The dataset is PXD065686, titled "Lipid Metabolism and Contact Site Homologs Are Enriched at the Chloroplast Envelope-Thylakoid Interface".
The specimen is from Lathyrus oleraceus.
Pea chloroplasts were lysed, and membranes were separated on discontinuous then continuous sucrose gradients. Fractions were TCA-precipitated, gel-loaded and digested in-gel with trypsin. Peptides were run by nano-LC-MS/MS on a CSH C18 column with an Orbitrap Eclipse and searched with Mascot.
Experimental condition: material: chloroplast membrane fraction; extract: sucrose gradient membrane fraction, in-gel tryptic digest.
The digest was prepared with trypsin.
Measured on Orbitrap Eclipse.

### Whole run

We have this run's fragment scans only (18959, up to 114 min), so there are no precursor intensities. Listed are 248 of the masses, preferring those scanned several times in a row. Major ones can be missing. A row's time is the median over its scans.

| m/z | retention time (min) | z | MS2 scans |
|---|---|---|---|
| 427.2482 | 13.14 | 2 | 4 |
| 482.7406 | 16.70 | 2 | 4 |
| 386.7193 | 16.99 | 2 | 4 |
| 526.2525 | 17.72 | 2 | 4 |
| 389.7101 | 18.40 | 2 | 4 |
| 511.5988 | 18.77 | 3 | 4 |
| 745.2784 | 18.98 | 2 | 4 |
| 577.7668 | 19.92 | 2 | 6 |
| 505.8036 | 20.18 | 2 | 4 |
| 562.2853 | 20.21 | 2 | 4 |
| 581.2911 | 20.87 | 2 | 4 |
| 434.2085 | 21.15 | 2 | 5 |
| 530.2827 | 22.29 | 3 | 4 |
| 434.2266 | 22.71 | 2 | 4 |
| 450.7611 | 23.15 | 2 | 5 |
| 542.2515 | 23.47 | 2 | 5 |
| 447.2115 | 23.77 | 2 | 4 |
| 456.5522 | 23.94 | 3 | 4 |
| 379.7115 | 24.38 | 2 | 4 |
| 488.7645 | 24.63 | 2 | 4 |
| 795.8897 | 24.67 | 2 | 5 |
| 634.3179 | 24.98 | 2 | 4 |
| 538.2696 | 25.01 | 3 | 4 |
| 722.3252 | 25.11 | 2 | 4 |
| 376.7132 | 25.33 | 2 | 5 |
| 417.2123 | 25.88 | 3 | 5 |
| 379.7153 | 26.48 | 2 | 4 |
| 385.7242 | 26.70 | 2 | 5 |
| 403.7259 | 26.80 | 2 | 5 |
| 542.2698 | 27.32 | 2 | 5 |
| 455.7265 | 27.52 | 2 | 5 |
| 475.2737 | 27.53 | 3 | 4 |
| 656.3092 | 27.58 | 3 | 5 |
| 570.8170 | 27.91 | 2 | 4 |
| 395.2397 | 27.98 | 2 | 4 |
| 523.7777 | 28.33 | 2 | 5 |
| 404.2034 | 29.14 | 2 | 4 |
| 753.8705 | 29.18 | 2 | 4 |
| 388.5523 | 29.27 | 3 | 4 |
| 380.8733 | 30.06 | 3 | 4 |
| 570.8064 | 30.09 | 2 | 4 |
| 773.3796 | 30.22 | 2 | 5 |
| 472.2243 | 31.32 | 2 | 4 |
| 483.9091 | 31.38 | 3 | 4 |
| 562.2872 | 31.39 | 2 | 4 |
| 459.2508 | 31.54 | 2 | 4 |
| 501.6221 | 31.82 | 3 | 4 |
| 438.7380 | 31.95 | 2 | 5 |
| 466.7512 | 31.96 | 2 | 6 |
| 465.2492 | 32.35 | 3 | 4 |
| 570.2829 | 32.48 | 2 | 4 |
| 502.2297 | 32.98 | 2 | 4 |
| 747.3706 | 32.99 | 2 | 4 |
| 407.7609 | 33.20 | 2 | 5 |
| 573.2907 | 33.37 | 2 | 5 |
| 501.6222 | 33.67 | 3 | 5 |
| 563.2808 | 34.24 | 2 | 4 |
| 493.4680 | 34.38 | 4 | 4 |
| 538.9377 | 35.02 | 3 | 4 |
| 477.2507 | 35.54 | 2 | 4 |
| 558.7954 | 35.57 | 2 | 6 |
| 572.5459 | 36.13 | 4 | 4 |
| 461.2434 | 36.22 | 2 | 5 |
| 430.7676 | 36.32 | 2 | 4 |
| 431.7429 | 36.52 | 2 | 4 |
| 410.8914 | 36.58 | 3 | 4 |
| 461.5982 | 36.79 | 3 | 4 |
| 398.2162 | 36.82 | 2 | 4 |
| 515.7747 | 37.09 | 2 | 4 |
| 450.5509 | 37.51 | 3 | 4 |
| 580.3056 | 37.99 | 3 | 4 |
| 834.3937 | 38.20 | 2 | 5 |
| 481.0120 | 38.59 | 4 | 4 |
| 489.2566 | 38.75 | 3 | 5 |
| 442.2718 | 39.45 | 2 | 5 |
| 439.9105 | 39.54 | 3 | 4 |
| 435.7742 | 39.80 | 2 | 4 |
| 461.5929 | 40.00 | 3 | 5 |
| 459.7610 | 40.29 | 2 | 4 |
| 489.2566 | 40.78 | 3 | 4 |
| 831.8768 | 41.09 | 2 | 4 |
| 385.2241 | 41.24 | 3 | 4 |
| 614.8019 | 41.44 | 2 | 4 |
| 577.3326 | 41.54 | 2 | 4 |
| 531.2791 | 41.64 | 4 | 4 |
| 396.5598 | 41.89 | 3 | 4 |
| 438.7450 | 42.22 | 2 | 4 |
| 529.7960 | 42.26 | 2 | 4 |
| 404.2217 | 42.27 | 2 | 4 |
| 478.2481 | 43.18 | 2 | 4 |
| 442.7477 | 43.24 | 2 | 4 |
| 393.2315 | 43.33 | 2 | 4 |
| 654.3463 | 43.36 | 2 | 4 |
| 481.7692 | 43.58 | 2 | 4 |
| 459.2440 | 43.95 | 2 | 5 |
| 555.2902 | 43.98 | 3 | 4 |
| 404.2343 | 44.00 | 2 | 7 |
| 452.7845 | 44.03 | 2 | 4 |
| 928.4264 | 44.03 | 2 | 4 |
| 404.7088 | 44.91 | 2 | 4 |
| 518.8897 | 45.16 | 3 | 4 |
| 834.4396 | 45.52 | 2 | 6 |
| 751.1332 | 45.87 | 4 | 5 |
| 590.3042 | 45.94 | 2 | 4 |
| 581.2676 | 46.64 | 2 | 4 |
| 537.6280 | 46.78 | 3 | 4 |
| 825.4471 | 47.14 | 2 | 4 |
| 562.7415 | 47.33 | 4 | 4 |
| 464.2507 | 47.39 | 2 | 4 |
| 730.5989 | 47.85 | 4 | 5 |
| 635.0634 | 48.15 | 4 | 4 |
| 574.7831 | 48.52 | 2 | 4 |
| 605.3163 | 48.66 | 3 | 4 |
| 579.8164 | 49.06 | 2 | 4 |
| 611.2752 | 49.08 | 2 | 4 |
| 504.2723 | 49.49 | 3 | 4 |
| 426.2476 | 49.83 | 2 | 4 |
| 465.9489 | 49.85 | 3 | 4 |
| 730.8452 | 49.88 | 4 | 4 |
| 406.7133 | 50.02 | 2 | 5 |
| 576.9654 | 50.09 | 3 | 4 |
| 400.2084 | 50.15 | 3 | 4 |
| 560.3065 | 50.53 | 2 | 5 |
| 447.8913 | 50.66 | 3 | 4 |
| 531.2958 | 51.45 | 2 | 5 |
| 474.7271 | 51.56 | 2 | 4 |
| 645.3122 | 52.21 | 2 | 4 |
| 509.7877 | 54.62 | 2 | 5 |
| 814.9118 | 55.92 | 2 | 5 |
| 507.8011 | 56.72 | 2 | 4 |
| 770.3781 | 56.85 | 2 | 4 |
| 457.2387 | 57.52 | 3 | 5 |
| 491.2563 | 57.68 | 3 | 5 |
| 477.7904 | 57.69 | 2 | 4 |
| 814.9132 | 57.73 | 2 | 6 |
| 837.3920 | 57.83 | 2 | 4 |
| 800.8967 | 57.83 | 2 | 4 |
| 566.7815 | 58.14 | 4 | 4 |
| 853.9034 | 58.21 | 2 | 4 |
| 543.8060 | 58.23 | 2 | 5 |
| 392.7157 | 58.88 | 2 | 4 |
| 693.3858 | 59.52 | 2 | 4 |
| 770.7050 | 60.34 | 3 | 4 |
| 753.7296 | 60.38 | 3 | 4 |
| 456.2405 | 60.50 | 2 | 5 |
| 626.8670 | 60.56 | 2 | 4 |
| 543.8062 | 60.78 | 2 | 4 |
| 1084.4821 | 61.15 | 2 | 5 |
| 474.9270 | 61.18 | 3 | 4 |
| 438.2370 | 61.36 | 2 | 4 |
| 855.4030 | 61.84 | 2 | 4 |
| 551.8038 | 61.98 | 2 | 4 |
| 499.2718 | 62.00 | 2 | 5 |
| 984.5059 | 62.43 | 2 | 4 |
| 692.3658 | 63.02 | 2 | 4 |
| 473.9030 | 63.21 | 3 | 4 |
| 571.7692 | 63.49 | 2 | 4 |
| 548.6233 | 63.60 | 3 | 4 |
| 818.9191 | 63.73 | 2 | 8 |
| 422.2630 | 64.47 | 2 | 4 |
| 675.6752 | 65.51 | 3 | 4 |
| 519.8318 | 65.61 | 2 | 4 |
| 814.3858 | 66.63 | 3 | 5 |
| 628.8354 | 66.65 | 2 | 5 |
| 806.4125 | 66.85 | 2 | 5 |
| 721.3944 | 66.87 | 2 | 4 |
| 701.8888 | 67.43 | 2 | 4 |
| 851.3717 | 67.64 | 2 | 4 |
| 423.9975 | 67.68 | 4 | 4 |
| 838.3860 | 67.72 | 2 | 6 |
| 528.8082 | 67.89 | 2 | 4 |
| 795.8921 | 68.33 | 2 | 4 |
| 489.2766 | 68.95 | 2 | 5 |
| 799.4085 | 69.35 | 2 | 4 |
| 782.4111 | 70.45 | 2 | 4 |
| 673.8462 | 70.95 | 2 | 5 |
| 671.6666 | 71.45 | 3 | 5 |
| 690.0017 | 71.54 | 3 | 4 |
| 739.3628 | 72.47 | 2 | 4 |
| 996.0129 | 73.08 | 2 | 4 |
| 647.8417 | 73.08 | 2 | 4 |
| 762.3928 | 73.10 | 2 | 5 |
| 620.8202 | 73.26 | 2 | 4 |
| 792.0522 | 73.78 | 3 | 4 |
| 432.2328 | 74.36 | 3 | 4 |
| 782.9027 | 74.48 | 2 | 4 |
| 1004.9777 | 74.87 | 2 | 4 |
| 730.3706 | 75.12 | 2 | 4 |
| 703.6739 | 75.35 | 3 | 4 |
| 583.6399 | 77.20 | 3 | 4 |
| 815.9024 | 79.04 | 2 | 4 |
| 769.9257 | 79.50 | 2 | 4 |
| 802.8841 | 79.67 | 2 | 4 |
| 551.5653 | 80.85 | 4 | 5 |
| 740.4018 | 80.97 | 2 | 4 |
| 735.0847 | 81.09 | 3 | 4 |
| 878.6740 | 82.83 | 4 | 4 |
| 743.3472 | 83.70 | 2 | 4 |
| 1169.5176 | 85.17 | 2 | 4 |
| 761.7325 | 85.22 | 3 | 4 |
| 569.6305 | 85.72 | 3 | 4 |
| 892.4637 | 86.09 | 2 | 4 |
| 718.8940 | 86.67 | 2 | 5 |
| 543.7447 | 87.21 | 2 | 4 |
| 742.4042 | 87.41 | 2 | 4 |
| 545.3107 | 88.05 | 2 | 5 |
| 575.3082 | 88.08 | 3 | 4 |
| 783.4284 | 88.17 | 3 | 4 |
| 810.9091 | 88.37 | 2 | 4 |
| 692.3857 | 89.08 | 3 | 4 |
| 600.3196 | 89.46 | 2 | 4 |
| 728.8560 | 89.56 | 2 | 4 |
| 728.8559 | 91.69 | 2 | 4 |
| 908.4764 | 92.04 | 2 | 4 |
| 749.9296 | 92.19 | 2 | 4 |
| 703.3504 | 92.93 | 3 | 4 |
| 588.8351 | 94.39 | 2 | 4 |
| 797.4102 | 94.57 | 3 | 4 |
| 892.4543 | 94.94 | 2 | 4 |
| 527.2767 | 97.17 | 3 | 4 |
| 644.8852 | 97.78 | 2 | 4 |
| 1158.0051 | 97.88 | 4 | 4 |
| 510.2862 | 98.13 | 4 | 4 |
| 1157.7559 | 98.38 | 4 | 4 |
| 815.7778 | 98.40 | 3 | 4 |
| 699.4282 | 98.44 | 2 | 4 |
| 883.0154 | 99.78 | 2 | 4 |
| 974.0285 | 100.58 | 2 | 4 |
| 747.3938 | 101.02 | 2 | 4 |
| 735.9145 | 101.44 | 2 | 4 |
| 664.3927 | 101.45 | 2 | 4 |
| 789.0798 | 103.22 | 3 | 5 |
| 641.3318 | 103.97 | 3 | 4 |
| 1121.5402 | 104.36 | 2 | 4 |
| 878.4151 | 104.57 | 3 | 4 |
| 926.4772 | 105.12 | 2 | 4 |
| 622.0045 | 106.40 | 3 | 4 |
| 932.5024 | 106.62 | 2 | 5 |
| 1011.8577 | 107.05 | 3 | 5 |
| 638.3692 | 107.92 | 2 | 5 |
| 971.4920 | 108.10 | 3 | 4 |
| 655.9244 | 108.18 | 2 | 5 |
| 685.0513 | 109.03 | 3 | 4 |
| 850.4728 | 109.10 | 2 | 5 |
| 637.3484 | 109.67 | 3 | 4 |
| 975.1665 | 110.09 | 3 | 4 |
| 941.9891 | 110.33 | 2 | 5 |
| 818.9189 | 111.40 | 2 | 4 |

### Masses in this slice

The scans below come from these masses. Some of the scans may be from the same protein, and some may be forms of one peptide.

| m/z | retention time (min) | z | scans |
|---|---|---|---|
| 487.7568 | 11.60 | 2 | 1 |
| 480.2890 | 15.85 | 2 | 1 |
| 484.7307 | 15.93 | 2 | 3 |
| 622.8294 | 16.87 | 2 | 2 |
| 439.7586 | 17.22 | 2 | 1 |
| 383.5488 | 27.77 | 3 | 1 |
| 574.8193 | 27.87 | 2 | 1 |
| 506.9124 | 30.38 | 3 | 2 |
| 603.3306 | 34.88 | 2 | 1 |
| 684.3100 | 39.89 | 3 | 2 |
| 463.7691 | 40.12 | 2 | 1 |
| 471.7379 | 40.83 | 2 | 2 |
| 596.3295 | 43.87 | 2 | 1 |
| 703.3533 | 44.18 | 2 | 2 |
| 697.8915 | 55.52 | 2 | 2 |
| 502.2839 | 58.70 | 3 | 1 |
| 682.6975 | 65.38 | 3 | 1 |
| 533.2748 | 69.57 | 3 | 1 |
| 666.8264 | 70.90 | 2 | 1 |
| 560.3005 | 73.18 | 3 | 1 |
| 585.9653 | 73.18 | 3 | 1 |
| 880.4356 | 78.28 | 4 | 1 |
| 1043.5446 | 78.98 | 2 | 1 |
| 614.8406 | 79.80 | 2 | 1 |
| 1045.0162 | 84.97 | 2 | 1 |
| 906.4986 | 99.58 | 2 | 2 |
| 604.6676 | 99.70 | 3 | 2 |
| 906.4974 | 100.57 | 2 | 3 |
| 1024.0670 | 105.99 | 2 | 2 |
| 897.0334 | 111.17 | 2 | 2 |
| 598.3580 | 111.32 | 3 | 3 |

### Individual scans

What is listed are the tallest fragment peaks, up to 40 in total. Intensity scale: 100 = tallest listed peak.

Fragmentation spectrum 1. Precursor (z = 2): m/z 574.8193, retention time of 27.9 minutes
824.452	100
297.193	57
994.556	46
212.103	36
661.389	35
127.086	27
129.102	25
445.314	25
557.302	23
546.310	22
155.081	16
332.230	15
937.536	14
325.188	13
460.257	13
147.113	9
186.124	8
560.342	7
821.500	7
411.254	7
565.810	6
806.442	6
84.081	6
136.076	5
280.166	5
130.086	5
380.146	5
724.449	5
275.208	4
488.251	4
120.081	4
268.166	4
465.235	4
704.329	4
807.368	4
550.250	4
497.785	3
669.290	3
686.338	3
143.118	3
Putative IDs:
1. GPGLYTDIGKK, 99%
From: Outer plastidial membrane protein porin (POR1, P42054)
Peak identities:
- K-NH3 immonium, 84.081
- a2, 127.086
- y1-H2O, 129.102
- y1-NH3, 130.086
- Y immonium, 136.076
- y1, 147.113
- b2, 155.081
- GK internal, 186.124
- b3, 212.103
- PGL internal, 268.166
- y2, 275.208
- a4, 297.193
- b4, 325.188
- y3, 332.230
- YTD internal, 380.146
- y4, 445.314
- a5, 460.257
- b5, 488.251
- y9^2+, 497.785
- y10^2+, 546.310
- y5, 560.342
- prec-H2O^2+, 565.810
- y6, 661.389
- b7, 704.329
- y7-H2O, 806.442
- y7, 824.452
- y8, 937.536
- y9, 994.556

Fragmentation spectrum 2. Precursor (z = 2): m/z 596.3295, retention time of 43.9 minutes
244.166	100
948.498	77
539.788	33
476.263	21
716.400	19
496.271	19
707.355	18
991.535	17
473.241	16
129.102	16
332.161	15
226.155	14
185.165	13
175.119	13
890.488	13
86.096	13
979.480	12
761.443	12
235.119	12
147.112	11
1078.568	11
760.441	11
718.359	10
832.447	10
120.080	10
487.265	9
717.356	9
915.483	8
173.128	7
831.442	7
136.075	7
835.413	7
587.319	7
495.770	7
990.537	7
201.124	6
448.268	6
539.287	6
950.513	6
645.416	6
Putative IDs:
1. IGAPHPFIDPK, 99%
From: Protein PLASTID TRANSCRIPTIONALLY ACTIVE 12 (KIW84_015143, A0A9D5H068)
Peak identities:
- L/I immonium, 86.096
- F immonium, 120.080
- y1-H2O, 129.102
- y1, 147.112
- y2-H2O, 226.155
- PH internal, 235.119
- y2, 244.166
- a5, 448.268
- PFID internal, 473.241
- b5, 476.263
- y10^2+, 539.788
- prec-H2O^2+, 587.319
- PHPFID internal, 707.355
- y6, 716.400
- b9, 948.498
- y8, 950.513
- y10, 1078.568

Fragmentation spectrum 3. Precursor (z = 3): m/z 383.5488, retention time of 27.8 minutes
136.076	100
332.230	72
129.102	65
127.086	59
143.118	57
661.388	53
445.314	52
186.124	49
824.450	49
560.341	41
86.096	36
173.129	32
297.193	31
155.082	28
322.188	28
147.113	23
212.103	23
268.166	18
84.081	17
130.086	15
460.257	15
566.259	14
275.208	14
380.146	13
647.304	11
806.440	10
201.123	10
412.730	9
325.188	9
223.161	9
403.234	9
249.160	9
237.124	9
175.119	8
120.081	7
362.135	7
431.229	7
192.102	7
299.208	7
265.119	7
The same neutral mass as scan 1, in a different charge state and at about the same time. The peaks in common include scan 1's b4, y1, y2, y3, y4, y5, y6 and y7.
Putative IDs:
1. GPGLYTDIGKK, 99%
From: Outer plastidial membrane protein porin (POR1, P42054)
Peak identities:
- K-NH3 immonium, 84.081
- L/I immonium, 86.096
- a2, 127.086
- y1-H2O, 129.102
- y1-NH3, 130.086
- Y immonium, 136.076
- y1, 147.113
- b2, 155.082
- GK internal, 186.124
- b3, 212.103
- y4^2+, 223.161
- YT-CO internal, 237.124
- YT internal, 265.119
- PGL internal, 268.166
- y2, 275.208
- a4, 297.193
- IGK internal, 299.208
- b4, 325.188
- y3, 332.230
- YTD-H2O internal, 362.135
- YTD internal, 380.146
- y7^2+, 412.730
- PGLY internal, 431.229
- y4, 445.314
- y5, 560.341
- PGLYTD internal, 647.304
- y6, 661.388
- y7-H2O, 806.440
- y7, 824.450

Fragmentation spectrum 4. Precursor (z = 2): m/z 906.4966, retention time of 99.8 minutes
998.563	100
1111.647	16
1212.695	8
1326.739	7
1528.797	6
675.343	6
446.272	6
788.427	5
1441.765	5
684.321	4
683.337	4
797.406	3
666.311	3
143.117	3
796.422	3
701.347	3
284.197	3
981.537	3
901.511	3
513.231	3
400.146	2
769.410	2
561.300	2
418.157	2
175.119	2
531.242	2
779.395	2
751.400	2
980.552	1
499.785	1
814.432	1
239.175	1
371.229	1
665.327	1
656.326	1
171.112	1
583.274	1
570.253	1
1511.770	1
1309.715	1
Putative IDs:
1. GLLSDNTLPLLNDSALR, 99%
From: SAM domain-containing protein (KIW84_052208, A0A9D4WM32)
Peak identities:
- a2, 143.117
- b2, 171.112
- y1, 175.119
- b3, 284.197
- b4, 371.229
- SDNT internal, 418.157
- y4, 446.272
- y9^2+, 499.785
- y5, 561.300
- b6-NH3, 583.274
- y6, 675.343
- b7-H2O, 683.337
- b7-NH3, 684.321
- b7, 701.347
- y7, 788.427
- b8-H2O, 796.422
- b8-NH3, 797.406
- b8, 814.432
- y8, 901.511
- y9-H2O, 980.552
- y9-NH3, 981.537
- y9, 998.563
- y10, 1111.647
- y11, 1212.695
- y12-NH3, 1309.715
- y12, 1326.739
- y13, 1441.765
- y14-NH3, 1511.770
- y14, 1528.797

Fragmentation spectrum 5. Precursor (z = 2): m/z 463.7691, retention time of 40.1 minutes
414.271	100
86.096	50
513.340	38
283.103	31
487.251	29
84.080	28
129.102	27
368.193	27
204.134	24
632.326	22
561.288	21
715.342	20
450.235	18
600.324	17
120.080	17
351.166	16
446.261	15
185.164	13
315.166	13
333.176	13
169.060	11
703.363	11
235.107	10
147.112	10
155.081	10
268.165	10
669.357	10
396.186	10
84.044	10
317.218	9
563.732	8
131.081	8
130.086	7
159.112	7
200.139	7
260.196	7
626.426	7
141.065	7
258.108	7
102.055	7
Putative IDs:
1. EGNIVPGIK, 99%
From: Fructose-bisphosphate aldolase (KIW84_065976, A0A9D4WGV9)
Peak identities:
- E-H2O immonium, 84.044
- K-NH3 immonium, 84.080
- L/I immonium, 86.096
- a1, 102.055
- y1-H2O, 129.102
- y1-NH3, 130.086
- y1, 147.112
- PG internal, 155.081
- b2-H2O, 169.060
- y2, 260.196
- PGI internal, 268.165
- b3-H2O, 283.103
- y3, 317.218
- b4-H2O, 396.186
- y4, 414.271
- y5, 513.340
- y6, 626.426

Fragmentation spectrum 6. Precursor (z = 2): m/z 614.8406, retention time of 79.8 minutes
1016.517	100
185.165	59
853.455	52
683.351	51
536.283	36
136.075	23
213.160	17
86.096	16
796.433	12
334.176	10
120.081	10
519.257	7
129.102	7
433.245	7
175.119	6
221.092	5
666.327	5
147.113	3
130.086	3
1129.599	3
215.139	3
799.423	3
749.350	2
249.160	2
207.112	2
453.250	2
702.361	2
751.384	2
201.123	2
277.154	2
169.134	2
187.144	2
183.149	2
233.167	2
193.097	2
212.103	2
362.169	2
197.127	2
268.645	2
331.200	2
Putative IDs:
1. VIYGIFPTYR, 99%
From: Lycopene beta-cyclase (KIW84_043374, A0A9D4XF07)
Peak identities:
- L/I immonium, 86.096
- F immonium, 120.081
- Y immonium, 136.075
- y1, 175.119
- a2, 185.165
- YG-CO internal, 193.097
- b2, 213.160
- YG internal, 221.092
- IY-CO internal, 249.160
- IY internal, 277.154
- IYG internal, 334.176
- PTY internal, 362.169
- b4, 433.245
- y4-NH3, 519.257
- y4, 536.283
- y5-NH3, 666.327
- y5, 683.351
- y6, 796.433
- y7, 853.455
- y8, 1016.517
- y9, 1129.599

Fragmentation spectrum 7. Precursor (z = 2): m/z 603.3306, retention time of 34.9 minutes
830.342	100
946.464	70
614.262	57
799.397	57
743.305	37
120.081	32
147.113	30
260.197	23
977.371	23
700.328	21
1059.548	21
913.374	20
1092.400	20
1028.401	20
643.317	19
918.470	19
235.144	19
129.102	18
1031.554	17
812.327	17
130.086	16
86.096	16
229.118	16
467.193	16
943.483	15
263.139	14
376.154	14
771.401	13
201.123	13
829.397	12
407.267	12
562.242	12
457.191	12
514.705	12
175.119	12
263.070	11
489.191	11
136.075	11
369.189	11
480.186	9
Putative IDs:
1. RPDTETVFLK, 99%
From: Protein PLASTID TRANSCRIPTIONALLY ACTIVE 12 (KIW84_015143, A0A9D5H068)
Peak identities:
- L/I immonium, 86.096
- F immonium, 120.081
- y1-H2O, 129.102
- y1-NH3, 130.086
- y1, 147.113
- y2, 260.197
- b3, 369.189
- y3, 407.267
- b6, 700.328
- a7, 771.401
- b7, 799.397
- a8, 918.470
- b8, 946.464
- a9, 1031.554
- b9, 1059.548
Probable co-eluting peptide: LDM(ox)SEYM(ox)ER/2 at m/z 603.24, with y1 175.119, b2 229.118, b3 376.154, y4 614.262, y5 743.305, y7 977.371, y8 1092.400

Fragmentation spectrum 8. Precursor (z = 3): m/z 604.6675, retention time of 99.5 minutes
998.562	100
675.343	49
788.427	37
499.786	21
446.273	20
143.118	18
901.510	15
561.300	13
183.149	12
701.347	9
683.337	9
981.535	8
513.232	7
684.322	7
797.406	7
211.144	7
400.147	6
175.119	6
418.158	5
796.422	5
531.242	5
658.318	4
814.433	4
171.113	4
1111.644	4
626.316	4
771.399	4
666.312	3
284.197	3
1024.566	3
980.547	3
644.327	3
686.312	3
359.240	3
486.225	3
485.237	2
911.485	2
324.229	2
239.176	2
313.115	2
Same neutral mass as scan 4, in a different charge state and at about the same time. Shared peaks include scan 4's y4, y5, y6, y7, y8, y9, y9^2+ and y10.
Putative IDs:
1. GLLSDNTLPLLNDSALR, 99%
From: SAM domain-containing protein (KIW84_052208, A0A9D4WM32)
Peak identities:
- a2, 143.118
- b2, 171.113
- y1, 175.119
- LP-CO internal, 183.149
- LP internal, 211.144
- b3, 284.197
- LPL internal, 324.229
- y3, 359.240
- SDNT internal, 418.158
- y4, 446.273
- y9^2+, 499.786
- y5, 561.300
- y6-NH3, 658.318
- y6, 675.343
- b7-H2O, 683.337
- b7-NH3, 684.322
- b7, 701.347
- y7-NH3, 771.399
- y7, 788.427
- b8-H2O, 796.422
- b8-NH3, 797.406
- b8, 814.433
- y8, 901.510
- b9, 911.485
- y9-H2O, 980.547
- y9-NH3, 981.535
- y9, 998.562
- b10, 1024.566
- y10, 1111.644

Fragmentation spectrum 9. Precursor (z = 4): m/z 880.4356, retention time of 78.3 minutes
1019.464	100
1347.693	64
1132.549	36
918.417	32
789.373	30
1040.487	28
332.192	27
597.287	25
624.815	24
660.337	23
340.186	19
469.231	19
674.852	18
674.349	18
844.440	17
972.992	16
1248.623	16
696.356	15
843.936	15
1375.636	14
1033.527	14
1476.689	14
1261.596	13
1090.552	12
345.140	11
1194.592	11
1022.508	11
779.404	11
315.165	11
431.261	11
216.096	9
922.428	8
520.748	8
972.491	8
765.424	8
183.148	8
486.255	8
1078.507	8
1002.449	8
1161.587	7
Putative IDs:
1. VSAGPGPAKPEQEVPLEEQVTNEITEENDVNAK, 99%
From: GrpE protein homolog (KIW84_032845, A0A9D4XVC0)
Peak identities:
- TN internal, 216.096
- b4, 315.165
- y3, 332.192
- PLE internal, 340.186
- TNE internal, 345.140
- y4, 431.261
- PLEE internal, 469.231
- PLEEQ internal, 597.287
- b13^2+, 624.815
- y6, 660.337
- b14^2+, 674.349
- b14^2+ 13C, 674.852
- PLEEQV internal, 696.356
- b9, 765.424
- y7, 789.373
- b17^2+, 843.936
- b17^2+ 13C, 844.440
- y8, 918.417
- b19^2+, 972.491
- b19^2+ 13C, 972.992
- y9-NH3, 1002.449
- y9, 1019.464
- y10, 1132.549
- b13, 1248.623
- y11, 1261.596
- b14, 1347.693
- y12, 1375.636
- y13, 1476.689

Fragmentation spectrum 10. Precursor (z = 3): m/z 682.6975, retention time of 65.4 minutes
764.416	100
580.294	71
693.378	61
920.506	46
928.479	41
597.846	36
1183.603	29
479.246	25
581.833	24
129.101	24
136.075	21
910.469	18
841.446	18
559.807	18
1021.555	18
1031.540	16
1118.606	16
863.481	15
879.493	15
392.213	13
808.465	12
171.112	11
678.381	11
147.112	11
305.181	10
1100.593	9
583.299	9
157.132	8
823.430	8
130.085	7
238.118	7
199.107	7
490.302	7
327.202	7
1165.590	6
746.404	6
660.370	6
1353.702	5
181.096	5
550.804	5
Putative IDs:
1. KFTISTYSPTGVAITSSGTK, 99%
From: Outer plastidial membrane protein porin (POR1, P42054)
Peak identities:
- y1-H2O, 129.101
- y1-NH3, 130.085
- Y immonium, 136.075
- y1, 147.112
- VA internal, 171.112
- PT-H2O internal, 181.096
- PT internal, 199.107
- y3, 305.181
- y4, 392.213
- y5, 479.246
- b4, 490.302
- y12-H2O^2+, 550.804
- y12^2+, 559.807
- y6, 580.294
- b11-H2O^2+, 583.299
- b6-H2O, 660.370
- b6, 678.381
- y7, 693.378
- y8-H2O, 746.404
- y8, 764.416
- b7-H2O, 823.430
- b7, 841.446
- y9, 863.481
- b8-H2O, 910.469
- y10, 920.506
- b8, 928.479
- y11, 1021.555
- y12-H2O, 1100.593
- y12, 1118.606
- b11-H2O, 1165.590
- b11, 1183.603
- b13, 1353.702

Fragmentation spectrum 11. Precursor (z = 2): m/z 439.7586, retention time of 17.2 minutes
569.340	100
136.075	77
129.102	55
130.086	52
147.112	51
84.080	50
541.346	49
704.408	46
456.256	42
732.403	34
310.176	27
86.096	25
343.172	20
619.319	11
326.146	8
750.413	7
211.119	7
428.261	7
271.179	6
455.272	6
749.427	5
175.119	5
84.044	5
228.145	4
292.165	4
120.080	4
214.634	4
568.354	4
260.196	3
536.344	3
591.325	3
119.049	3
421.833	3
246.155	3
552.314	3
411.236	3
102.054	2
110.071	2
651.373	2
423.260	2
Putative IDs:
1. ARDLLYK, 99%
From: Outer plastidial membrane protein porin (POR1, P42054)
Peak identities:
- K-NH3 immonium, 84.080
- L/I immonium, 86.096
- y1-H2O, 129.102
- y1-NH3, 130.086
- Y immonium, 136.075
- y1, 147.112
- b2-NH3, 211.119
- b2, 228.145
- y2-H2O, 292.165
- y2, 310.176
- b3-NH3, 326.146
- b3, 343.172
- y3, 423.260
- a4, 428.261
- b4, 456.256
- y4, 536.344
- a5, 541.346
- b5-NH3, 552.314
- b5, 569.340
- y5, 651.373
- a6, 704.408
- b6, 732.403

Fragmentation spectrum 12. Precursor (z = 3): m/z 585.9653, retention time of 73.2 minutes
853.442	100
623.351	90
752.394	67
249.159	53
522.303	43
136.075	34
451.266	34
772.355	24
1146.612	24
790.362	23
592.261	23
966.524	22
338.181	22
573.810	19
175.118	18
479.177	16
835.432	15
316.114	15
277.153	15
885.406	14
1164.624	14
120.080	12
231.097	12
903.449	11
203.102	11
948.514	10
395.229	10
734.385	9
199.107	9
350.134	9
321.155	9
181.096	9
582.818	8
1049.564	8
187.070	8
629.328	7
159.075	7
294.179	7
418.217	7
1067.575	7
Putative IDs:
1. IYGEEPTLTETALYR, 99%
From: Protein PLASTID TRANSCRIPTIONALLY ACTIVE 12 (KIW84_015143, A0A9D5H068)
Peak identities:
- Y immonium, 136.075
- GE-CO internal, 159.075
- y1, 175.118
- PT-H2O internal, 181.096
- GE internal, 187.070
- PT internal, 199.107
- TE-CO internal, 203.102
- TE internal, 231.097
- a2, 249.159
- b2, 277.153
- GEE internal, 316.114
- y2-NH3, 321.155
- y2, 338.181
- YGE internal, 350.134
- y7-H2O^2+, 418.217
- y3, 451.266
- YGEE internal, 479.177
- y4, 522.303
- y10-H2O^2+, 573.810
- y10^2+, 582.818
- b5, 592.261
- y5, 623.351
- y6-H2O, 734.385
- y6, 752.394
- b7-H2O, 772.355
- b7, 790.362
- y7-H2O, 835.432
- y7, 853.442
- b8, 903.449
- y8-H2O, 948.514
- y8, 966.524
- y9-H2O, 1049.564
- y9, 1067.575
- y10-H2O, 1146.612
- y10, 1164.624

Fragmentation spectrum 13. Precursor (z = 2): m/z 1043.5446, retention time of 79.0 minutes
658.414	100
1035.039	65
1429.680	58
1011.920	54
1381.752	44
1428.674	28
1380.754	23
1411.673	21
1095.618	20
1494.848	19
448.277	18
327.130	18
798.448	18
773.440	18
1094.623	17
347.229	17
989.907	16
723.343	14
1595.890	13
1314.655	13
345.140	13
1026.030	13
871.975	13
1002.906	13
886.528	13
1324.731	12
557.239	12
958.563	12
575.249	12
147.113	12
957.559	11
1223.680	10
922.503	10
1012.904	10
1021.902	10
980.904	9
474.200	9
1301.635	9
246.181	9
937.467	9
Putative IDs:
1. ENTFTLGTQHALDPLTTVK, 99%
From: Outer plastidial membrane protein porin (POR1, P42054)
Peak identities:
- y1, 147.113
- y2, 246.181
- b3-H2O, 327.130
- b3, 345.140
- y3, 347.229
- y4, 448.277
- b4-H2O, 474.200
- b5-H2O, 575.249
- y6, 658.414
- y7, 773.440
- y8, 886.528
- y9, 957.559
- y9 13C, 958.563
- prec-NH3^2+, 1035.039
- y10, 1094.623
- y10 13C, 1095.618
- y13, 1380.754
- b13, 1428.674

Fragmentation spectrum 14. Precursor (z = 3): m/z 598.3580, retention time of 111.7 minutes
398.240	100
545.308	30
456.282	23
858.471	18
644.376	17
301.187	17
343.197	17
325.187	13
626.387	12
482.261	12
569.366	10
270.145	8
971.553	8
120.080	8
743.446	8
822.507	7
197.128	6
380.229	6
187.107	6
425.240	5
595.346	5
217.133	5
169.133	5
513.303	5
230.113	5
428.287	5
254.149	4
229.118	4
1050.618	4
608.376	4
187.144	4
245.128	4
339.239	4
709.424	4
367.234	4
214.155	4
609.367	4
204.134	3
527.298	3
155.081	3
Putative IDs:
1. ITQIIGPVLDVVFPPGK, 99%
From: ATP synthase subunit beta, chloroplastic (atpB, P05037)
Peak identities:
- F immonium, 120.080
- GP internal, 155.081
- y2-NH3, 187.107
- a2, 187.144
- b2-H2O, 197.128
- y2, 204.134
- FP-CO internal, 217.133
- LD internal, 229.118
- TQ internal, 230.113
- FP internal, 245.128
- GPV internal, 254.149
- y3, 301.187
- b3-H2O, 325.187
- b3, 343.197
- IGPV internal, 367.234
- y4-H2O, 380.229
- y4, 398.240
- PVLD internal, 425.240
- a4, 428.287
- b4, 456.282
- y10-NH3^2+, 527.298
- y5, 545.308
- b5, 569.366
- b6-H2O, 608.376
- b6-NH3, 609.367
- b6, 626.387
- y6, 644.376
- y7, 743.446
- b8, 822.507
- y8, 858.471
- y9, 971.553
- b10, 1050.618

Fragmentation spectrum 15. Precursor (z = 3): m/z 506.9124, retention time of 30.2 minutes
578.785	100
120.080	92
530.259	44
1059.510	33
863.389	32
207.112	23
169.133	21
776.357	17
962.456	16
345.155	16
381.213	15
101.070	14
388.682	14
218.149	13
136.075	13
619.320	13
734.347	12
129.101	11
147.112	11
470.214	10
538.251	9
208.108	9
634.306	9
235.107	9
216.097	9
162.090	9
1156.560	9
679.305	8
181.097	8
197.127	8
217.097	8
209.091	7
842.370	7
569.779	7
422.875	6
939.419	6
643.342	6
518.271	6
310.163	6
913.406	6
Putative IDs:
1. FSQPPVEDTHYAK, 99%
From: SAM domain-containing protein (KIW84_052208, A0A9D4WM32)
Peak identities:
- Q immonium, 101.070
- F immonium, 120.080
- y1-H2O, 129.101
- Y immonium, 136.075
- y1, 147.112
- PV-CO internal, 169.133
- PV internal, 197.127
- a2, 207.112
- SQ internal, 216.097
- b2-H2O, 217.097
- y2, 218.149
- b2, 235.107
- y5^2+, 310.163
- b3-H2O, 345.155
- y3, 381.213
- y4, 518.271
- y9^2+, 530.259
- PPVED internal, 538.251
- y10-H2O^2+, 569.779
- y10^2+, 578.785
- y5, 619.320
- y11-NH3^2+, 634.306
- PVEDTH internal, 679.305
- y6, 734.347
- y7, 863.389
- y8, 962.456
- y9, 1059.510
- y10, 1156.560

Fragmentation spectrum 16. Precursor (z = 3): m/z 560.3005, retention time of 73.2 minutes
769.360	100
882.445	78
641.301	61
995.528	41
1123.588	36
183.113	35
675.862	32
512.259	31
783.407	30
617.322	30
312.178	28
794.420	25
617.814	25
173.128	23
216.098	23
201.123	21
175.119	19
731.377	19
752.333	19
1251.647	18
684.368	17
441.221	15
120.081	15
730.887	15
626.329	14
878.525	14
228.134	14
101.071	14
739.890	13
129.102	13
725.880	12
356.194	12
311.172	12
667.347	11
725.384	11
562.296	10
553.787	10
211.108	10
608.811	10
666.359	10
Putative IDs:
1. LSQVQQLLQEAEHR, 99%
From: Prokaryotic-type class I peptide chain release factors domain-containing protein (KIW84_042112, A0A9D5AS68)
Peak identities:
- Q immonium, 101.071
- a2, 173.128
- y1, 175.119
- b2-H2O, 183.113
- b2, 201.123
- SQ internal, 216.098
- QV internal, 228.134
- b3-H2O, 311.172
- y2, 312.178
- QVQ internal, 356.194
- y3, 441.221
- y4, 512.259
- y9-NH3^2+, 553.787
- y9^2+, 562.296
- y10-H2O^2+, 617.322
- y10-NH3^2+, 617.814
- y10^2+, 626.329
- y5, 641.301
- b6-H2O, 666.359
- b6-NH3, 667.347
- y11^2+, 675.862
- b6, 684.368
- y12-H2O^2+, 730.887
- y12-NH3^2+, 731.377
- y12^2+, 739.890
- y6-NH3, 752.333
- y6, 769.360
- y13^2+, 783.407
- y7, 882.445
- y8, 995.528
- y9, 1123.588
- y10, 1251.647

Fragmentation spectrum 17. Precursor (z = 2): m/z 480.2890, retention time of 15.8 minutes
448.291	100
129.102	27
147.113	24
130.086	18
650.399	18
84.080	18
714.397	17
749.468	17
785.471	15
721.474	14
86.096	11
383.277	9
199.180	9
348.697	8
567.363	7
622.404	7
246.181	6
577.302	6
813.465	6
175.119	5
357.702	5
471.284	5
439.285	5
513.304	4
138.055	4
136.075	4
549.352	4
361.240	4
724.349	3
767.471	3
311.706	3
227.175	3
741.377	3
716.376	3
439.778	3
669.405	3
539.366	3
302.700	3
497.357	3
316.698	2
Putative IDs:
1. LLRPSM(ox)VK, 99%
From: GrpE protein homolog (KIW84_032845, A0A9D4XVC0)
Peak identities:
- K-NH3 immonium, 84.080
- L/I immonium, 86.096
- y1-H2O, 129.102
- y1-NH3, 130.086
- y1, 147.113
- a2, 199.180
- b2, 227.175
- y2, 246.181
- b6-H2O^2+, 348.697
- b6^2+, 357.702
- b3, 383.277
- prec-CH4SO^2+, 448.291
- prec-H2O^2+, 471.284
- y5-CH4SO, 513.304
- a5, 539.366
- b5-H2O, 549.352
- b5, 567.363
- y5, 577.302
- b6-CH4SO, 650.399
- y6-CH4SO, 669.405
- b6, 714.397
- y6-NH3, 716.376
- b7-CH4SO, 749.468
- a7, 785.471
- b7, 813.465

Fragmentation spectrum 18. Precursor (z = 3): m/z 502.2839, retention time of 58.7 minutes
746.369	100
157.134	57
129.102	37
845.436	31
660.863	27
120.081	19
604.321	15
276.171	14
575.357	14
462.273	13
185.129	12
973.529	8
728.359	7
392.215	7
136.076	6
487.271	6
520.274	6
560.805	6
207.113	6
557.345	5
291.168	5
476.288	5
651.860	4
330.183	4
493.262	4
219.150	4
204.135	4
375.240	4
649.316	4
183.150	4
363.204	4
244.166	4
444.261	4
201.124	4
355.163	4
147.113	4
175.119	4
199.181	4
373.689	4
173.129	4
Putative IDs:
1. AILSFKVPEQTSGK, 99%
From: Outer plastidial membrane protein porin (POR1, P42054)
Peak identities:
- F immonium, 120.081
- y1-H2O, 129.102
- y1, 147.113
- a2, 157.134
- LS-CO internal, 173.129
- b2, 185.129
- LS internal, 201.124
- y2, 204.135
- FK internal, 276.171
- y3, 291.168
- PEQ internal, 355.163
- SFK internal, 363.204
- y7^2+, 373.689
- FKV internal, 375.240
- y4, 392.215
- SFKV internal, 462.273
- LSFK internal, 476.288
- y9^2+, 487.271
- y5, 520.274
- y10^2+, 560.805
- y11^2+, 604.321
- y6, 649.316
- y12-H2O^2+, 651.860
- y12^2+, 660.863
- y7-H2O, 728.359
- y7, 746.369
- y8, 845.436
- y9, 973.529

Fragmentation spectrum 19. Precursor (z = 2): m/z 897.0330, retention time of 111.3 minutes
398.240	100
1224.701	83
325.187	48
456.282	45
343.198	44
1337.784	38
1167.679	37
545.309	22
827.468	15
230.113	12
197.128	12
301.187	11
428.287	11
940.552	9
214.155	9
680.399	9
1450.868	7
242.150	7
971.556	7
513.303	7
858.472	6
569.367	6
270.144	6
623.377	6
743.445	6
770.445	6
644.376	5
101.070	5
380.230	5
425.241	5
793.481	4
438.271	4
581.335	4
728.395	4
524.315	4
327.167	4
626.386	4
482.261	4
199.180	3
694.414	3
Same neutral mass as scan 14, in a different charge state and at about the same time. Shared peaks include scan 14's b6, y3, y4, y5, y6, y7, y8 and y9.
Putative IDs:
1. ITQIIGPVLDVVFPPGK, 99%
From: ATP synthase subunit beta, chloroplastic (atpB, P05037)
Peak identities:
- Q immonium, 101.070
- b2-H2O, 197.128
- QI-CO internal, 214.155
- TQ internal, 230.113
- QI internal, 242.150
- y3, 301.187
- b3-H2O, 325.187
- b3, 343.198
- y4-H2O, 380.230
- y4, 398.240
- PVLD internal, 425.241
- a4, 428.287
- b4-H2O, 438.271
- b4, 456.282
- y5, 545.309
- b5, 569.367
- PVLDVV internal, 623.377
- b6, 626.386
- y6, 644.376
- y7, 743.445
- y8, 858.472
- y9, 971.556
- y11, 1167.679
- y12, 1224.701
- y13, 1337.784
- y14, 1450.868

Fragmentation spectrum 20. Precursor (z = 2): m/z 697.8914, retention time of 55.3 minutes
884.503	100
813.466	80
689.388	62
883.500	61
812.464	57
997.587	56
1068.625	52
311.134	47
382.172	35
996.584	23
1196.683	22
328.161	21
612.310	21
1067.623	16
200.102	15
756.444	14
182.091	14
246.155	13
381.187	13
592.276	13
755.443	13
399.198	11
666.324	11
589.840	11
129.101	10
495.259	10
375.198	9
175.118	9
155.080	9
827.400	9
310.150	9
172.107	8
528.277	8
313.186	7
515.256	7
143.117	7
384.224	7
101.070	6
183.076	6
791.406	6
Putative IDs:
1. QAQALAGGPLIQ(deam)AR, 99%
From: SAM domain-containing protein (KIW84_052208, A0A9D4WM32)
Peak identities:
- a1, 101.070
- GP internal, 155.080
- a2, 172.107
- y1, 175.118
- b2-H2O, 182.091
- b2-NH3, 183.076
- b2, 200.102
- y2, 246.155
- b3-H2O, 310.150
- b3-NH3, 311.134
- QAL internal, 313.186
- b3, 328.161
- y3, 375.198
- b4-H2O, 381.187
- b4-NH3, 382.172
- AQAL internal, 384.224
- b4, 399.198
- b5-NH3, 495.259
- y12-NH3^2+, 589.840
- prec-NH3^2+, 689.388
- y7, 755.443
- y8, 812.464
- y9, 883.500
- y10, 996.584
- y11, 1067.623

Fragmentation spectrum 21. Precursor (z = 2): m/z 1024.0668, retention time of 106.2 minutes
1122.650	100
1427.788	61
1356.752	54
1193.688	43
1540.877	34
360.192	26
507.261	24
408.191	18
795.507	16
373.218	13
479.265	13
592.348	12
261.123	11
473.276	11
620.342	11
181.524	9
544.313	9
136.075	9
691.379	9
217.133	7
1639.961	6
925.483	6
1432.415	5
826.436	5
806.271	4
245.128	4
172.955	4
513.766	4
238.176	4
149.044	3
Putative IDs:
1. FPYVIAYAPTEPLLVPTR, 99%
From: Protein COFACTOR ASSEMBLY OF COMPLEX C SUBUNIT B ccb3 (KIW84_065106, A0A9D4WDD6)
Peak identities:
- Y immonium, 136.075
- a2, 217.133
- b2, 245.128
- PY internal, 261.123
- PYV internal, 360.192
- y3, 373.218
- b3, 408.191
- PYVI internal, 473.276
- a4, 479.265
- b4, 507.261
- PYVIA internal, 544.313
- a5, 592.348
- b5, 620.342
- b6, 691.379
- y7, 795.507
- b8, 925.483
- y10, 1122.650
- y11, 1193.688
- y12, 1356.752
- y13, 1427.788
- y14, 1540.877

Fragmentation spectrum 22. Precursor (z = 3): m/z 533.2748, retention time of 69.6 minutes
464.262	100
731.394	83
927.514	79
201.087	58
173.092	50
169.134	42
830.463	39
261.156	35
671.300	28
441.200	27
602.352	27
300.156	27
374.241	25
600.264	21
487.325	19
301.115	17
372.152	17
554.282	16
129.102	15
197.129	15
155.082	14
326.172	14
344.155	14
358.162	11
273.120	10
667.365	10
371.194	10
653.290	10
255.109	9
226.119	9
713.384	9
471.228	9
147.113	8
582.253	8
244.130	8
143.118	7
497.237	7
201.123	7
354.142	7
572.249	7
Putative IDs: unidentified

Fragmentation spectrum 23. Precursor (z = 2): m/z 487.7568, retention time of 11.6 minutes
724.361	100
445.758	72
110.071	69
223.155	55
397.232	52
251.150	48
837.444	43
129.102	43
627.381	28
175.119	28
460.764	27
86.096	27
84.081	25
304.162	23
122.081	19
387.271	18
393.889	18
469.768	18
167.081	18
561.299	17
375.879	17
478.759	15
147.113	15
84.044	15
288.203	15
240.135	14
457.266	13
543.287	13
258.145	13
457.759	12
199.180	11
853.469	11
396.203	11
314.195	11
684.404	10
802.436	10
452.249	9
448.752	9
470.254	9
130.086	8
Putative IDs:
1. HLYKEER, 99%
From: Protein PLASTID TRANSCRIPTIONALLY ACTIVE 12 (KIW84_015143, A0A9D5H068)
Peak identities:
- E-H2O immonium, 84.044
- K-NH3 immonium, 84.081
- L/I immonium, 86.096
- H immonium, 110.071
- y1, 175.119
- a2, 223.155
- KE-H2O internal, 240.135
- b2, 251.150
- KE internal, 258.145
- y2, 304.162
- b3-H2O, 396.203
- y4-H2O, 543.287
- y4, 561.299
- y5, 724.361
- y6, 837.444

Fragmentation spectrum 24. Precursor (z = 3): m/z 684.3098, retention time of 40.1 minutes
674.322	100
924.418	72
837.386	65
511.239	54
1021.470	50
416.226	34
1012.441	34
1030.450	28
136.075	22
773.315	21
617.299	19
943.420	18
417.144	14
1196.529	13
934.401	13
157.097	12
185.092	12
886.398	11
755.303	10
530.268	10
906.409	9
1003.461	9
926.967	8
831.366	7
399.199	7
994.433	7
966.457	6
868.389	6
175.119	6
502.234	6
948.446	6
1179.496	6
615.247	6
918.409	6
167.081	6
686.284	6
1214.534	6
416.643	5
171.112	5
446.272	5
Putative IDs:
1. APTPM(ox)GDSLGSPSYGSNPGSR, 98%
From: Protein PLASTID TRANSCRIPTIONALLY ACTIVE 12 (KIW84_015143, A0A9D5H068)
Peak identities:
- Y immonium, 136.075
- SP-CO internal, 157.097
- SP-H2O internal, 167.081
- LG internal, 171.112
- y1, 175.119
- SP internal, 185.092
- y4-NH3, 399.199
- y4, 416.226
- PM(ox)GD internal, 417.144
- y10-H2O^2+, 502.234
- y10^2+, 511.239
- y5, 530.268
- PTPM(ox)GD internal, 615.247
- y6, 617.299
- y7, 674.322
- b7, 686.284
- b8-H2O, 755.303
- b8, 773.315
- y8, 837.386
- b9-H2O, 868.389
- b9, 886.398
- y9-H2O, 906.409
- y9, 924.418
- b10, 943.420
- b11-CH4SO, 966.457
- y10-H2O, 1003.461
- b11-H2O, 1012.441
- y10, 1021.470
- b11, 1030.450
- b13-H2O, 1196.529
- b13, 1214.534

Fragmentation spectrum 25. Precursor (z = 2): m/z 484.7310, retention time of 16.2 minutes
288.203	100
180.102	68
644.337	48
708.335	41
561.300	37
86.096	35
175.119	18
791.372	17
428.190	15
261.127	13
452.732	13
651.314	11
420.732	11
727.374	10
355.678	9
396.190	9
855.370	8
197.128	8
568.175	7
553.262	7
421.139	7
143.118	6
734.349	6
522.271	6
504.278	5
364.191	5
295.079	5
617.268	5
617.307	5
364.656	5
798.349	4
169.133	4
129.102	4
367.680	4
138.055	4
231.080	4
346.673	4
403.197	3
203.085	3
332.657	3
Putative IDs:
1. IM(ox)M(ox)GTDIR, 99%
From: Protein PLASTID TRANSCRIPTIONALLY ACTIVE 12 (KIW84_015143, A0A9D5H068)
Peak identities:
- L/I immonium, 86.096
- y1, 175.119
- b2-CH4SO, 197.128
- b2, 261.127
- y2, 288.203
- M(ox)M(ox) internal, 295.079
- y7-CH4SO^2+, 396.190
- M(ox)GTD internal, 421.139
- y7^2+, 428.190
- prec-CH4SO^2+, 452.732
- y4, 504.278
- y5, 561.300
- y6-CH4SO, 644.337
- y6, 708.335
- y7-CH4SO, 791.372
- y7, 855.370

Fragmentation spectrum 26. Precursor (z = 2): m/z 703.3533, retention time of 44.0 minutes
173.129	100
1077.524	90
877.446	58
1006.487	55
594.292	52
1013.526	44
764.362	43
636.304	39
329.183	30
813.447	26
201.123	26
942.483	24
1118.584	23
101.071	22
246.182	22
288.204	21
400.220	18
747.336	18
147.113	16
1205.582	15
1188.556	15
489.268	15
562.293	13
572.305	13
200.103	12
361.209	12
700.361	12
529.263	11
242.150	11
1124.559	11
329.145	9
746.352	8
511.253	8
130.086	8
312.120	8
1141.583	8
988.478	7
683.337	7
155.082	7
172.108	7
Putative IDs:
1. SLQAELQM(ox)QDVK, 99%
From: chlorophyll(ide) b reductase (KIW84_044602, A0A9D5AQL5)
Peak identities:
- Q immonium, 101.071
- y1-NH3, 130.086
- y1, 147.113
- QA-CO internal, 172.108
- a2, 173.129
- QA internal, 200.103
- b2, 201.123
- LQ internal, 242.150
- y2, 246.182
- QAE internal, 329.145
- b3, 329.183
- y3, 361.209
- b4, 400.220
- y4, 489.268
- b5-H2O, 511.253
- b5, 529.263
- y5-CH4SO, 572.305
- y10-H2O^2+, 594.292
- y5, 636.304
- y6-CH4SO, 700.361
- y6-H2O, 746.352
- y6-NH3, 747.336
- y6, 764.362
- y7-CH4SO, 813.447
- y7, 877.446
- y8-H2O, 988.478
- y8, 1006.487
- y9-CH4SO, 1013.526
- y9, 1077.524
- y10-CH4SO, 1141.583
- y10-NH3, 1188.556
- y10, 1205.582

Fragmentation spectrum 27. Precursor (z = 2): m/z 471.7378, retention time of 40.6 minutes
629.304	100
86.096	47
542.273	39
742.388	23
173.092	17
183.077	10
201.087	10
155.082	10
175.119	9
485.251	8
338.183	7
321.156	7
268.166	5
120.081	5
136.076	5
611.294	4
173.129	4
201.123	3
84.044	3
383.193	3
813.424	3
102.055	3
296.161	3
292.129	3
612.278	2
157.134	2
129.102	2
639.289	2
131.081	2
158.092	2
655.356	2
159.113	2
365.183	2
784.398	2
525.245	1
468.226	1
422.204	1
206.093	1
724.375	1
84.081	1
Putative IDs:
1. EAISGFYR, 99%
From: Homogentisate phytyltransferase 2 (KIW84_062457, A0A9D4W552)
Peak identities:
- E-H2O immonium, 84.044
- L/I immonium, 86.096
- a1, 102.055
- F immonium, 120.081
- Y immonium, 136.076
- y1-NH3, 158.092
- a2, 173.092
- IS-CO internal, 173.129
- y1, 175.119
- b2-H2O, 183.077
- b2, 201.087
- IS internal, 201.123
- SGF internal, 292.129
- b3-H2O, 296.161
- y2-NH3, 321.156
- y2, 338.183
- b4-H2O, 383.193
- y3-NH3, 468.226
- y3, 485.251
- y4-NH3, 525.245
- y4, 542.273
- y5-H2O, 611.294
- y5-NH3, 612.278
- y5, 629.304
- y6-H2O, 724.375
- y6, 742.388
- y7, 813.424

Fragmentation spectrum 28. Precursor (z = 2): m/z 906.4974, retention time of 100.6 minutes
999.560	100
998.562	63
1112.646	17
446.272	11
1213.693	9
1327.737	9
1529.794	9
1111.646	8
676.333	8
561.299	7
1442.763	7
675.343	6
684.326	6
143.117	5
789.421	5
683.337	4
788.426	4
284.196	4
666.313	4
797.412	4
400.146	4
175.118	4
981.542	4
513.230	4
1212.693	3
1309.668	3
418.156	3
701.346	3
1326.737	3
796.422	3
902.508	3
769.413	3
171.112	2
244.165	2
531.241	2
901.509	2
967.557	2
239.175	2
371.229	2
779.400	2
The same neutral mass as scan 8, in a different charge state. Recurring here: scan 8's y1, y4, y5, y6, y7, y8, y9 and y10.
Putative IDs:
1. GLLSDNTLPLLNDSALR, 99%
From: SAM domain-containing protein (KIW84_052208, A0A9D4WM32)
Peak identities:
- a2, 143.117
- b2, 171.112
- y1, 175.118
- b3, 284.196
- b4, 371.229
- SDNT internal, 418.156
- y4, 446.272
- y5, 561.299
- y6, 675.343
- b7-H2O, 683.337
- b7-NH3, 684.326
- b7, 701.346
- y7, 788.426
- b8-H2O, 796.422
- y8, 901.509
- y9-NH3, 981.542
- y9, 998.562
- y10, 1111.646
- y11, 1212.693
- y12, 1326.737

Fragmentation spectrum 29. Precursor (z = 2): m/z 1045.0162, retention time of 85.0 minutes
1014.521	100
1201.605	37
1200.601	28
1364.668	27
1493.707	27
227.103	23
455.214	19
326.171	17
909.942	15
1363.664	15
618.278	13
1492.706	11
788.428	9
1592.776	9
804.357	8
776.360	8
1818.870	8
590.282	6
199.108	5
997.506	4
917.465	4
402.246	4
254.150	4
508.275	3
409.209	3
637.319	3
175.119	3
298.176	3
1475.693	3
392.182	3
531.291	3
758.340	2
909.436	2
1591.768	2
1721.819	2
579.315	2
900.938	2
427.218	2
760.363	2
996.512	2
Putative IDs:
1. ASIPEVEYWPEGTVEQVR, 99%
From: Protein PLASTID TRANSCRIPTIONALLY ACTIVE 12 (KIW84_015143, A0A9D5H068)
Peak identities:
- y1, 175.119
- PE-CO internal, 199.108
- PE internal, 227.103
- b3-H2O, 254.150
- SIP internal, 298.176
- PEV internal, 326.171
- VEY internal, 392.182
- y3, 402.246
- SIPE internal, 427.218
- PEVE internal, 455.214
- y4, 531.291
- b6-H2O, 579.315
- PEVEY internal, 618.278
- y7, 788.428
- PEVEYW internal, 804.357
- y15^2+, 909.436
- y8, 917.465
- y9-H2O, 996.512
- y9, 1014.521
- y10, 1200.601
- y10 13C, 1201.605
- y11, 1363.664
- y12-NH3, 1475.693
- y12, 1492.706
- y13, 1591.768

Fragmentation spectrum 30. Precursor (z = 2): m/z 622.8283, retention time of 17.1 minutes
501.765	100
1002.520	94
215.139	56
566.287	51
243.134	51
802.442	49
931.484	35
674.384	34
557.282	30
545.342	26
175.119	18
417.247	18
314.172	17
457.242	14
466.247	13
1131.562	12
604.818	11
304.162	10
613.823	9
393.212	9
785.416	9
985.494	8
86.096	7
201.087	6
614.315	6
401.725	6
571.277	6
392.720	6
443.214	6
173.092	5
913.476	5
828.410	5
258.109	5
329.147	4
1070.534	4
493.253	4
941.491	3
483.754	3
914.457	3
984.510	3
Putative IDs:
1. LEAEQEKLER, 99%
From: Protein PLASTID TRANSCRIPTIONALLY ACTIVE 12 (KIW84_015143, A0A9D5H068)
Peak identities:
- L/I immonium, 86.096
- EA-CO internal, 173.092
- y1, 175.119
- EA internal, 201.087
- a2, 215.139
- b2, 243.134
- EQ internal, 258.109
- y2, 304.162
- b3, 314.172
- AEQ internal, 329.147
- y6-H2O^2+, 392.720
- y6-NH3^2+, 393.212
- y6^2+, 401.725
- y3, 417.247
- b4, 443.214
- y7-H2O^2+, 457.242
- y7^2+, 466.247
- y8-NH3^2+, 493.253
- y8^2+, 501.765
- y4, 545.342
- y9-H2O^2+, 557.282
- y9^2+, 566.287
- b5, 571.277
- prec-H2O^2+, 613.823
- prec-NH3^2+, 614.315
- y5, 674.384
- y6-NH3, 785.416
- y6, 802.442
- b7, 828.410
- y7-H2O, 913.476
- y7-NH3, 914.457
- y7, 931.484
- b8, 941.491
- y8-H2O, 984.510
- y8-NH3, 985.494
- y8, 1002.520
- b9, 1070.534
- y9, 1131.562

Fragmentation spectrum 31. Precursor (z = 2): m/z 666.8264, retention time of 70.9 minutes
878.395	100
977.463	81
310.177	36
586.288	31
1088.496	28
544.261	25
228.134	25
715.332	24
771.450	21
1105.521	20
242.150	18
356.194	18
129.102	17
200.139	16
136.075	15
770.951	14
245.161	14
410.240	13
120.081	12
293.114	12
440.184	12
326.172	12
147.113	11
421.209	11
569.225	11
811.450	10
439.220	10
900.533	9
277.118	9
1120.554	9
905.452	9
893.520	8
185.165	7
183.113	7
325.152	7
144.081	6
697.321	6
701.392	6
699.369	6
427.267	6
Putative IDs:
1. GGLQVYEFEYK, 99%
From: PsbP domain-containing protein 2 (KIW84_051923, A0A9D5ABA6)
Peak identities:
- F immonium, 120.081
- y1-H2O, 129.102
- Y immonium, 136.075
- y1, 147.113
- a3, 200.139
- b3, 228.134
- LQ internal, 242.150
- EF internal, 277.118
- YE internal, 293.114
- y2, 310.177
- b4, 356.194
- y3-H2O, 421.209
- y3, 439.220
- YEF internal, 440.184
- y8-H2O^2+, 544.261
- YEFE internal, 569.225
- y4, 586.288
- y5-H2O, 697.321
- y5, 715.332
- y6, 878.395
- y7, 977.463
- y8-NH3, 1088.496
- y8, 1105.521

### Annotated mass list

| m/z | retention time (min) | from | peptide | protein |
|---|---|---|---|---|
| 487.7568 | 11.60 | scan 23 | HLYKEER | Protein PLASTID TRANSCRIPTIONALLY ACTIVE 12 (A0A9D5H068) |
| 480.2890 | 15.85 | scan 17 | LLRPSM(ox)VK | GrpE protein homolog (A0A9D4XVC0) |
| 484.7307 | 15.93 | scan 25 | IM(ox)M(ox)GTDIR | Protein PLASTID TRANSCRIPTIONALLY ACTIVE 12 (A0A9D5H068) |
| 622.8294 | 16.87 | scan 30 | LEAEQEKLER | Protein PLASTID TRANSCRIPTIONALLY ACTIVE 12 (A0A9D5H068) |
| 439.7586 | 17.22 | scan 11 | ARDLLYK | POR1 |
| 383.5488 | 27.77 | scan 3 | GPGLYTDIGKK | POR1 |
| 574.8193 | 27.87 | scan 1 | GPGLYTDIGKK | POR1 |
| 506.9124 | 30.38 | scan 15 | FSQPPVEDTHYAK | SAM domain-containing protein (A0A9D4WM32) |
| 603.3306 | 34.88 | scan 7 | RPDTETVFLK | Protein PLASTID TRANSCRIPTIONALLY ACTIVE 12 (A0A9D5H068) |
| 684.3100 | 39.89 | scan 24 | APTPM(ox)GDSLGSPSYGSNPGSR | Protein PLASTID TRANSCRIPTIONALLY ACTIVE 12 (A0A9D5H068) |
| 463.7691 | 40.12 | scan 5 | EGNIVPGIK | Fructose-bisphosphate aldolase (A0A9D4WGV9) |
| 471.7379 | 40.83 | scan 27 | EAISGFYR | Homogentisate phytyltransferase 2 (A0A9D4W552) |
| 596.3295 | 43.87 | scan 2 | IGAPHPFIDPK | Protein PLASTID TRANSCRIPTIONALLY ACTIVE 12 (A0A9D5H068) |
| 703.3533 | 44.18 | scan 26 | SLQAELQM(ox)QDVK | chlorophyll(ide) b reductase (A0A9D5AQL5) |
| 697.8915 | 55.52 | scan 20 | QAQALAGGPLIQ(deam)AR | SAM domain-containing protein (A0A9D4WM32) |
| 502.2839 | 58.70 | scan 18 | AILSFKVPEQTSGK | POR1 |
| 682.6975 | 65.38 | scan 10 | KFTISTYSPTGVAITSSGTK | POR1 |
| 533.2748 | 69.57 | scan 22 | unassigned | - |
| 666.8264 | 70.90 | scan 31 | GGLQVYEFEYK | PsbP domain-containing protein 2 (A0A9D5ABA6) |
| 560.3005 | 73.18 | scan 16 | LSQVQQLLQEAEHR | Prokaryotic-type class I peptide chain release factors domain-containing protein (A0A9D5AS68) |
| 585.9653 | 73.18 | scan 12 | IYGEEPTLTETALYR | Protein PLASTID TRANSCRIPTIONALLY ACTIVE 12 (A0A9D5H068) |
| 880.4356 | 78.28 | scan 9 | VSAGPGPAKPEQEVPLEEQVTNEITEENDVNAK | GrpE protein homolog (A0A9D4XVC0) |
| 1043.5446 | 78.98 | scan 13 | ENTFTLGTQHALDPLTTVK | POR1 |
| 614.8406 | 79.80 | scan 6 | VIYGIFPTYR | Lycopene beta-cyclase (A0A9D4XF07) |
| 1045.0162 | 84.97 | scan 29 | ASIPEVEYWPEGTVEQVR | Protein PLASTID TRANSCRIPTIONALLY ACTIVE 12 (A0A9D5H068) |
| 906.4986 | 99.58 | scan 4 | GLLSDNTLPLLNDSALR | SAM domain-containing protein (A0A9D4WM32) |
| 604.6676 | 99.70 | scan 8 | GLLSDNTLPLLNDSALR | SAM domain-containing protein (A0A9D4WM32) |
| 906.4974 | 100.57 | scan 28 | GLLSDNTLPLLNDSALR | SAM domain-containing protein (A0A9D4WM32) |
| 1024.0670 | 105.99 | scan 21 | FPYVIAYAPTEPLLVPTR | Protein COFACTOR ASSEMBLY OF COMPLEX C SUBUNIT B ccb3 (A0A9D4WDD6) |
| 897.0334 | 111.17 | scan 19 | ITQIIGPVLDVVFPPGK | atpB |
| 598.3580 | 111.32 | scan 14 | ITQIIGPVLDVVFPPGK | atpB |

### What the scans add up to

- Scans 1, 3, 10, 11, 13 and 18: 5 peptides of Outer plastidial membrane protein porin (POR1, P42054). These scans cover residues 4-21, 28-47, 92-105 and 210-228 of its 276 residues.
- Scans 2, 7, 12, 23, 24, 25, 29 and 30: 8 peptides of Protein PLASTID TRANSCRIPTIONALLY ACTIVE 12 (KIW84_015143, A0A9D5H068). These scans cover residues 96-113, 117-137, 199-209, 242-251, 261-275, 279-295 and 347-354 of its 536 residues.
- Scans 4, 8, 15, 20 and 28: 3 peptides of SAM domain-containing protein (KIW84_052208, A0A9D4WM32). These scans cover residues 100-113, 189-201 and 221-237 of its 270 residues.
- Scans 9 and 17: 2 peptides of GrpE protein homolog (KIW84_032845, A0A9D4XVC0). These scans cover residues 285-325 of its 329 residues.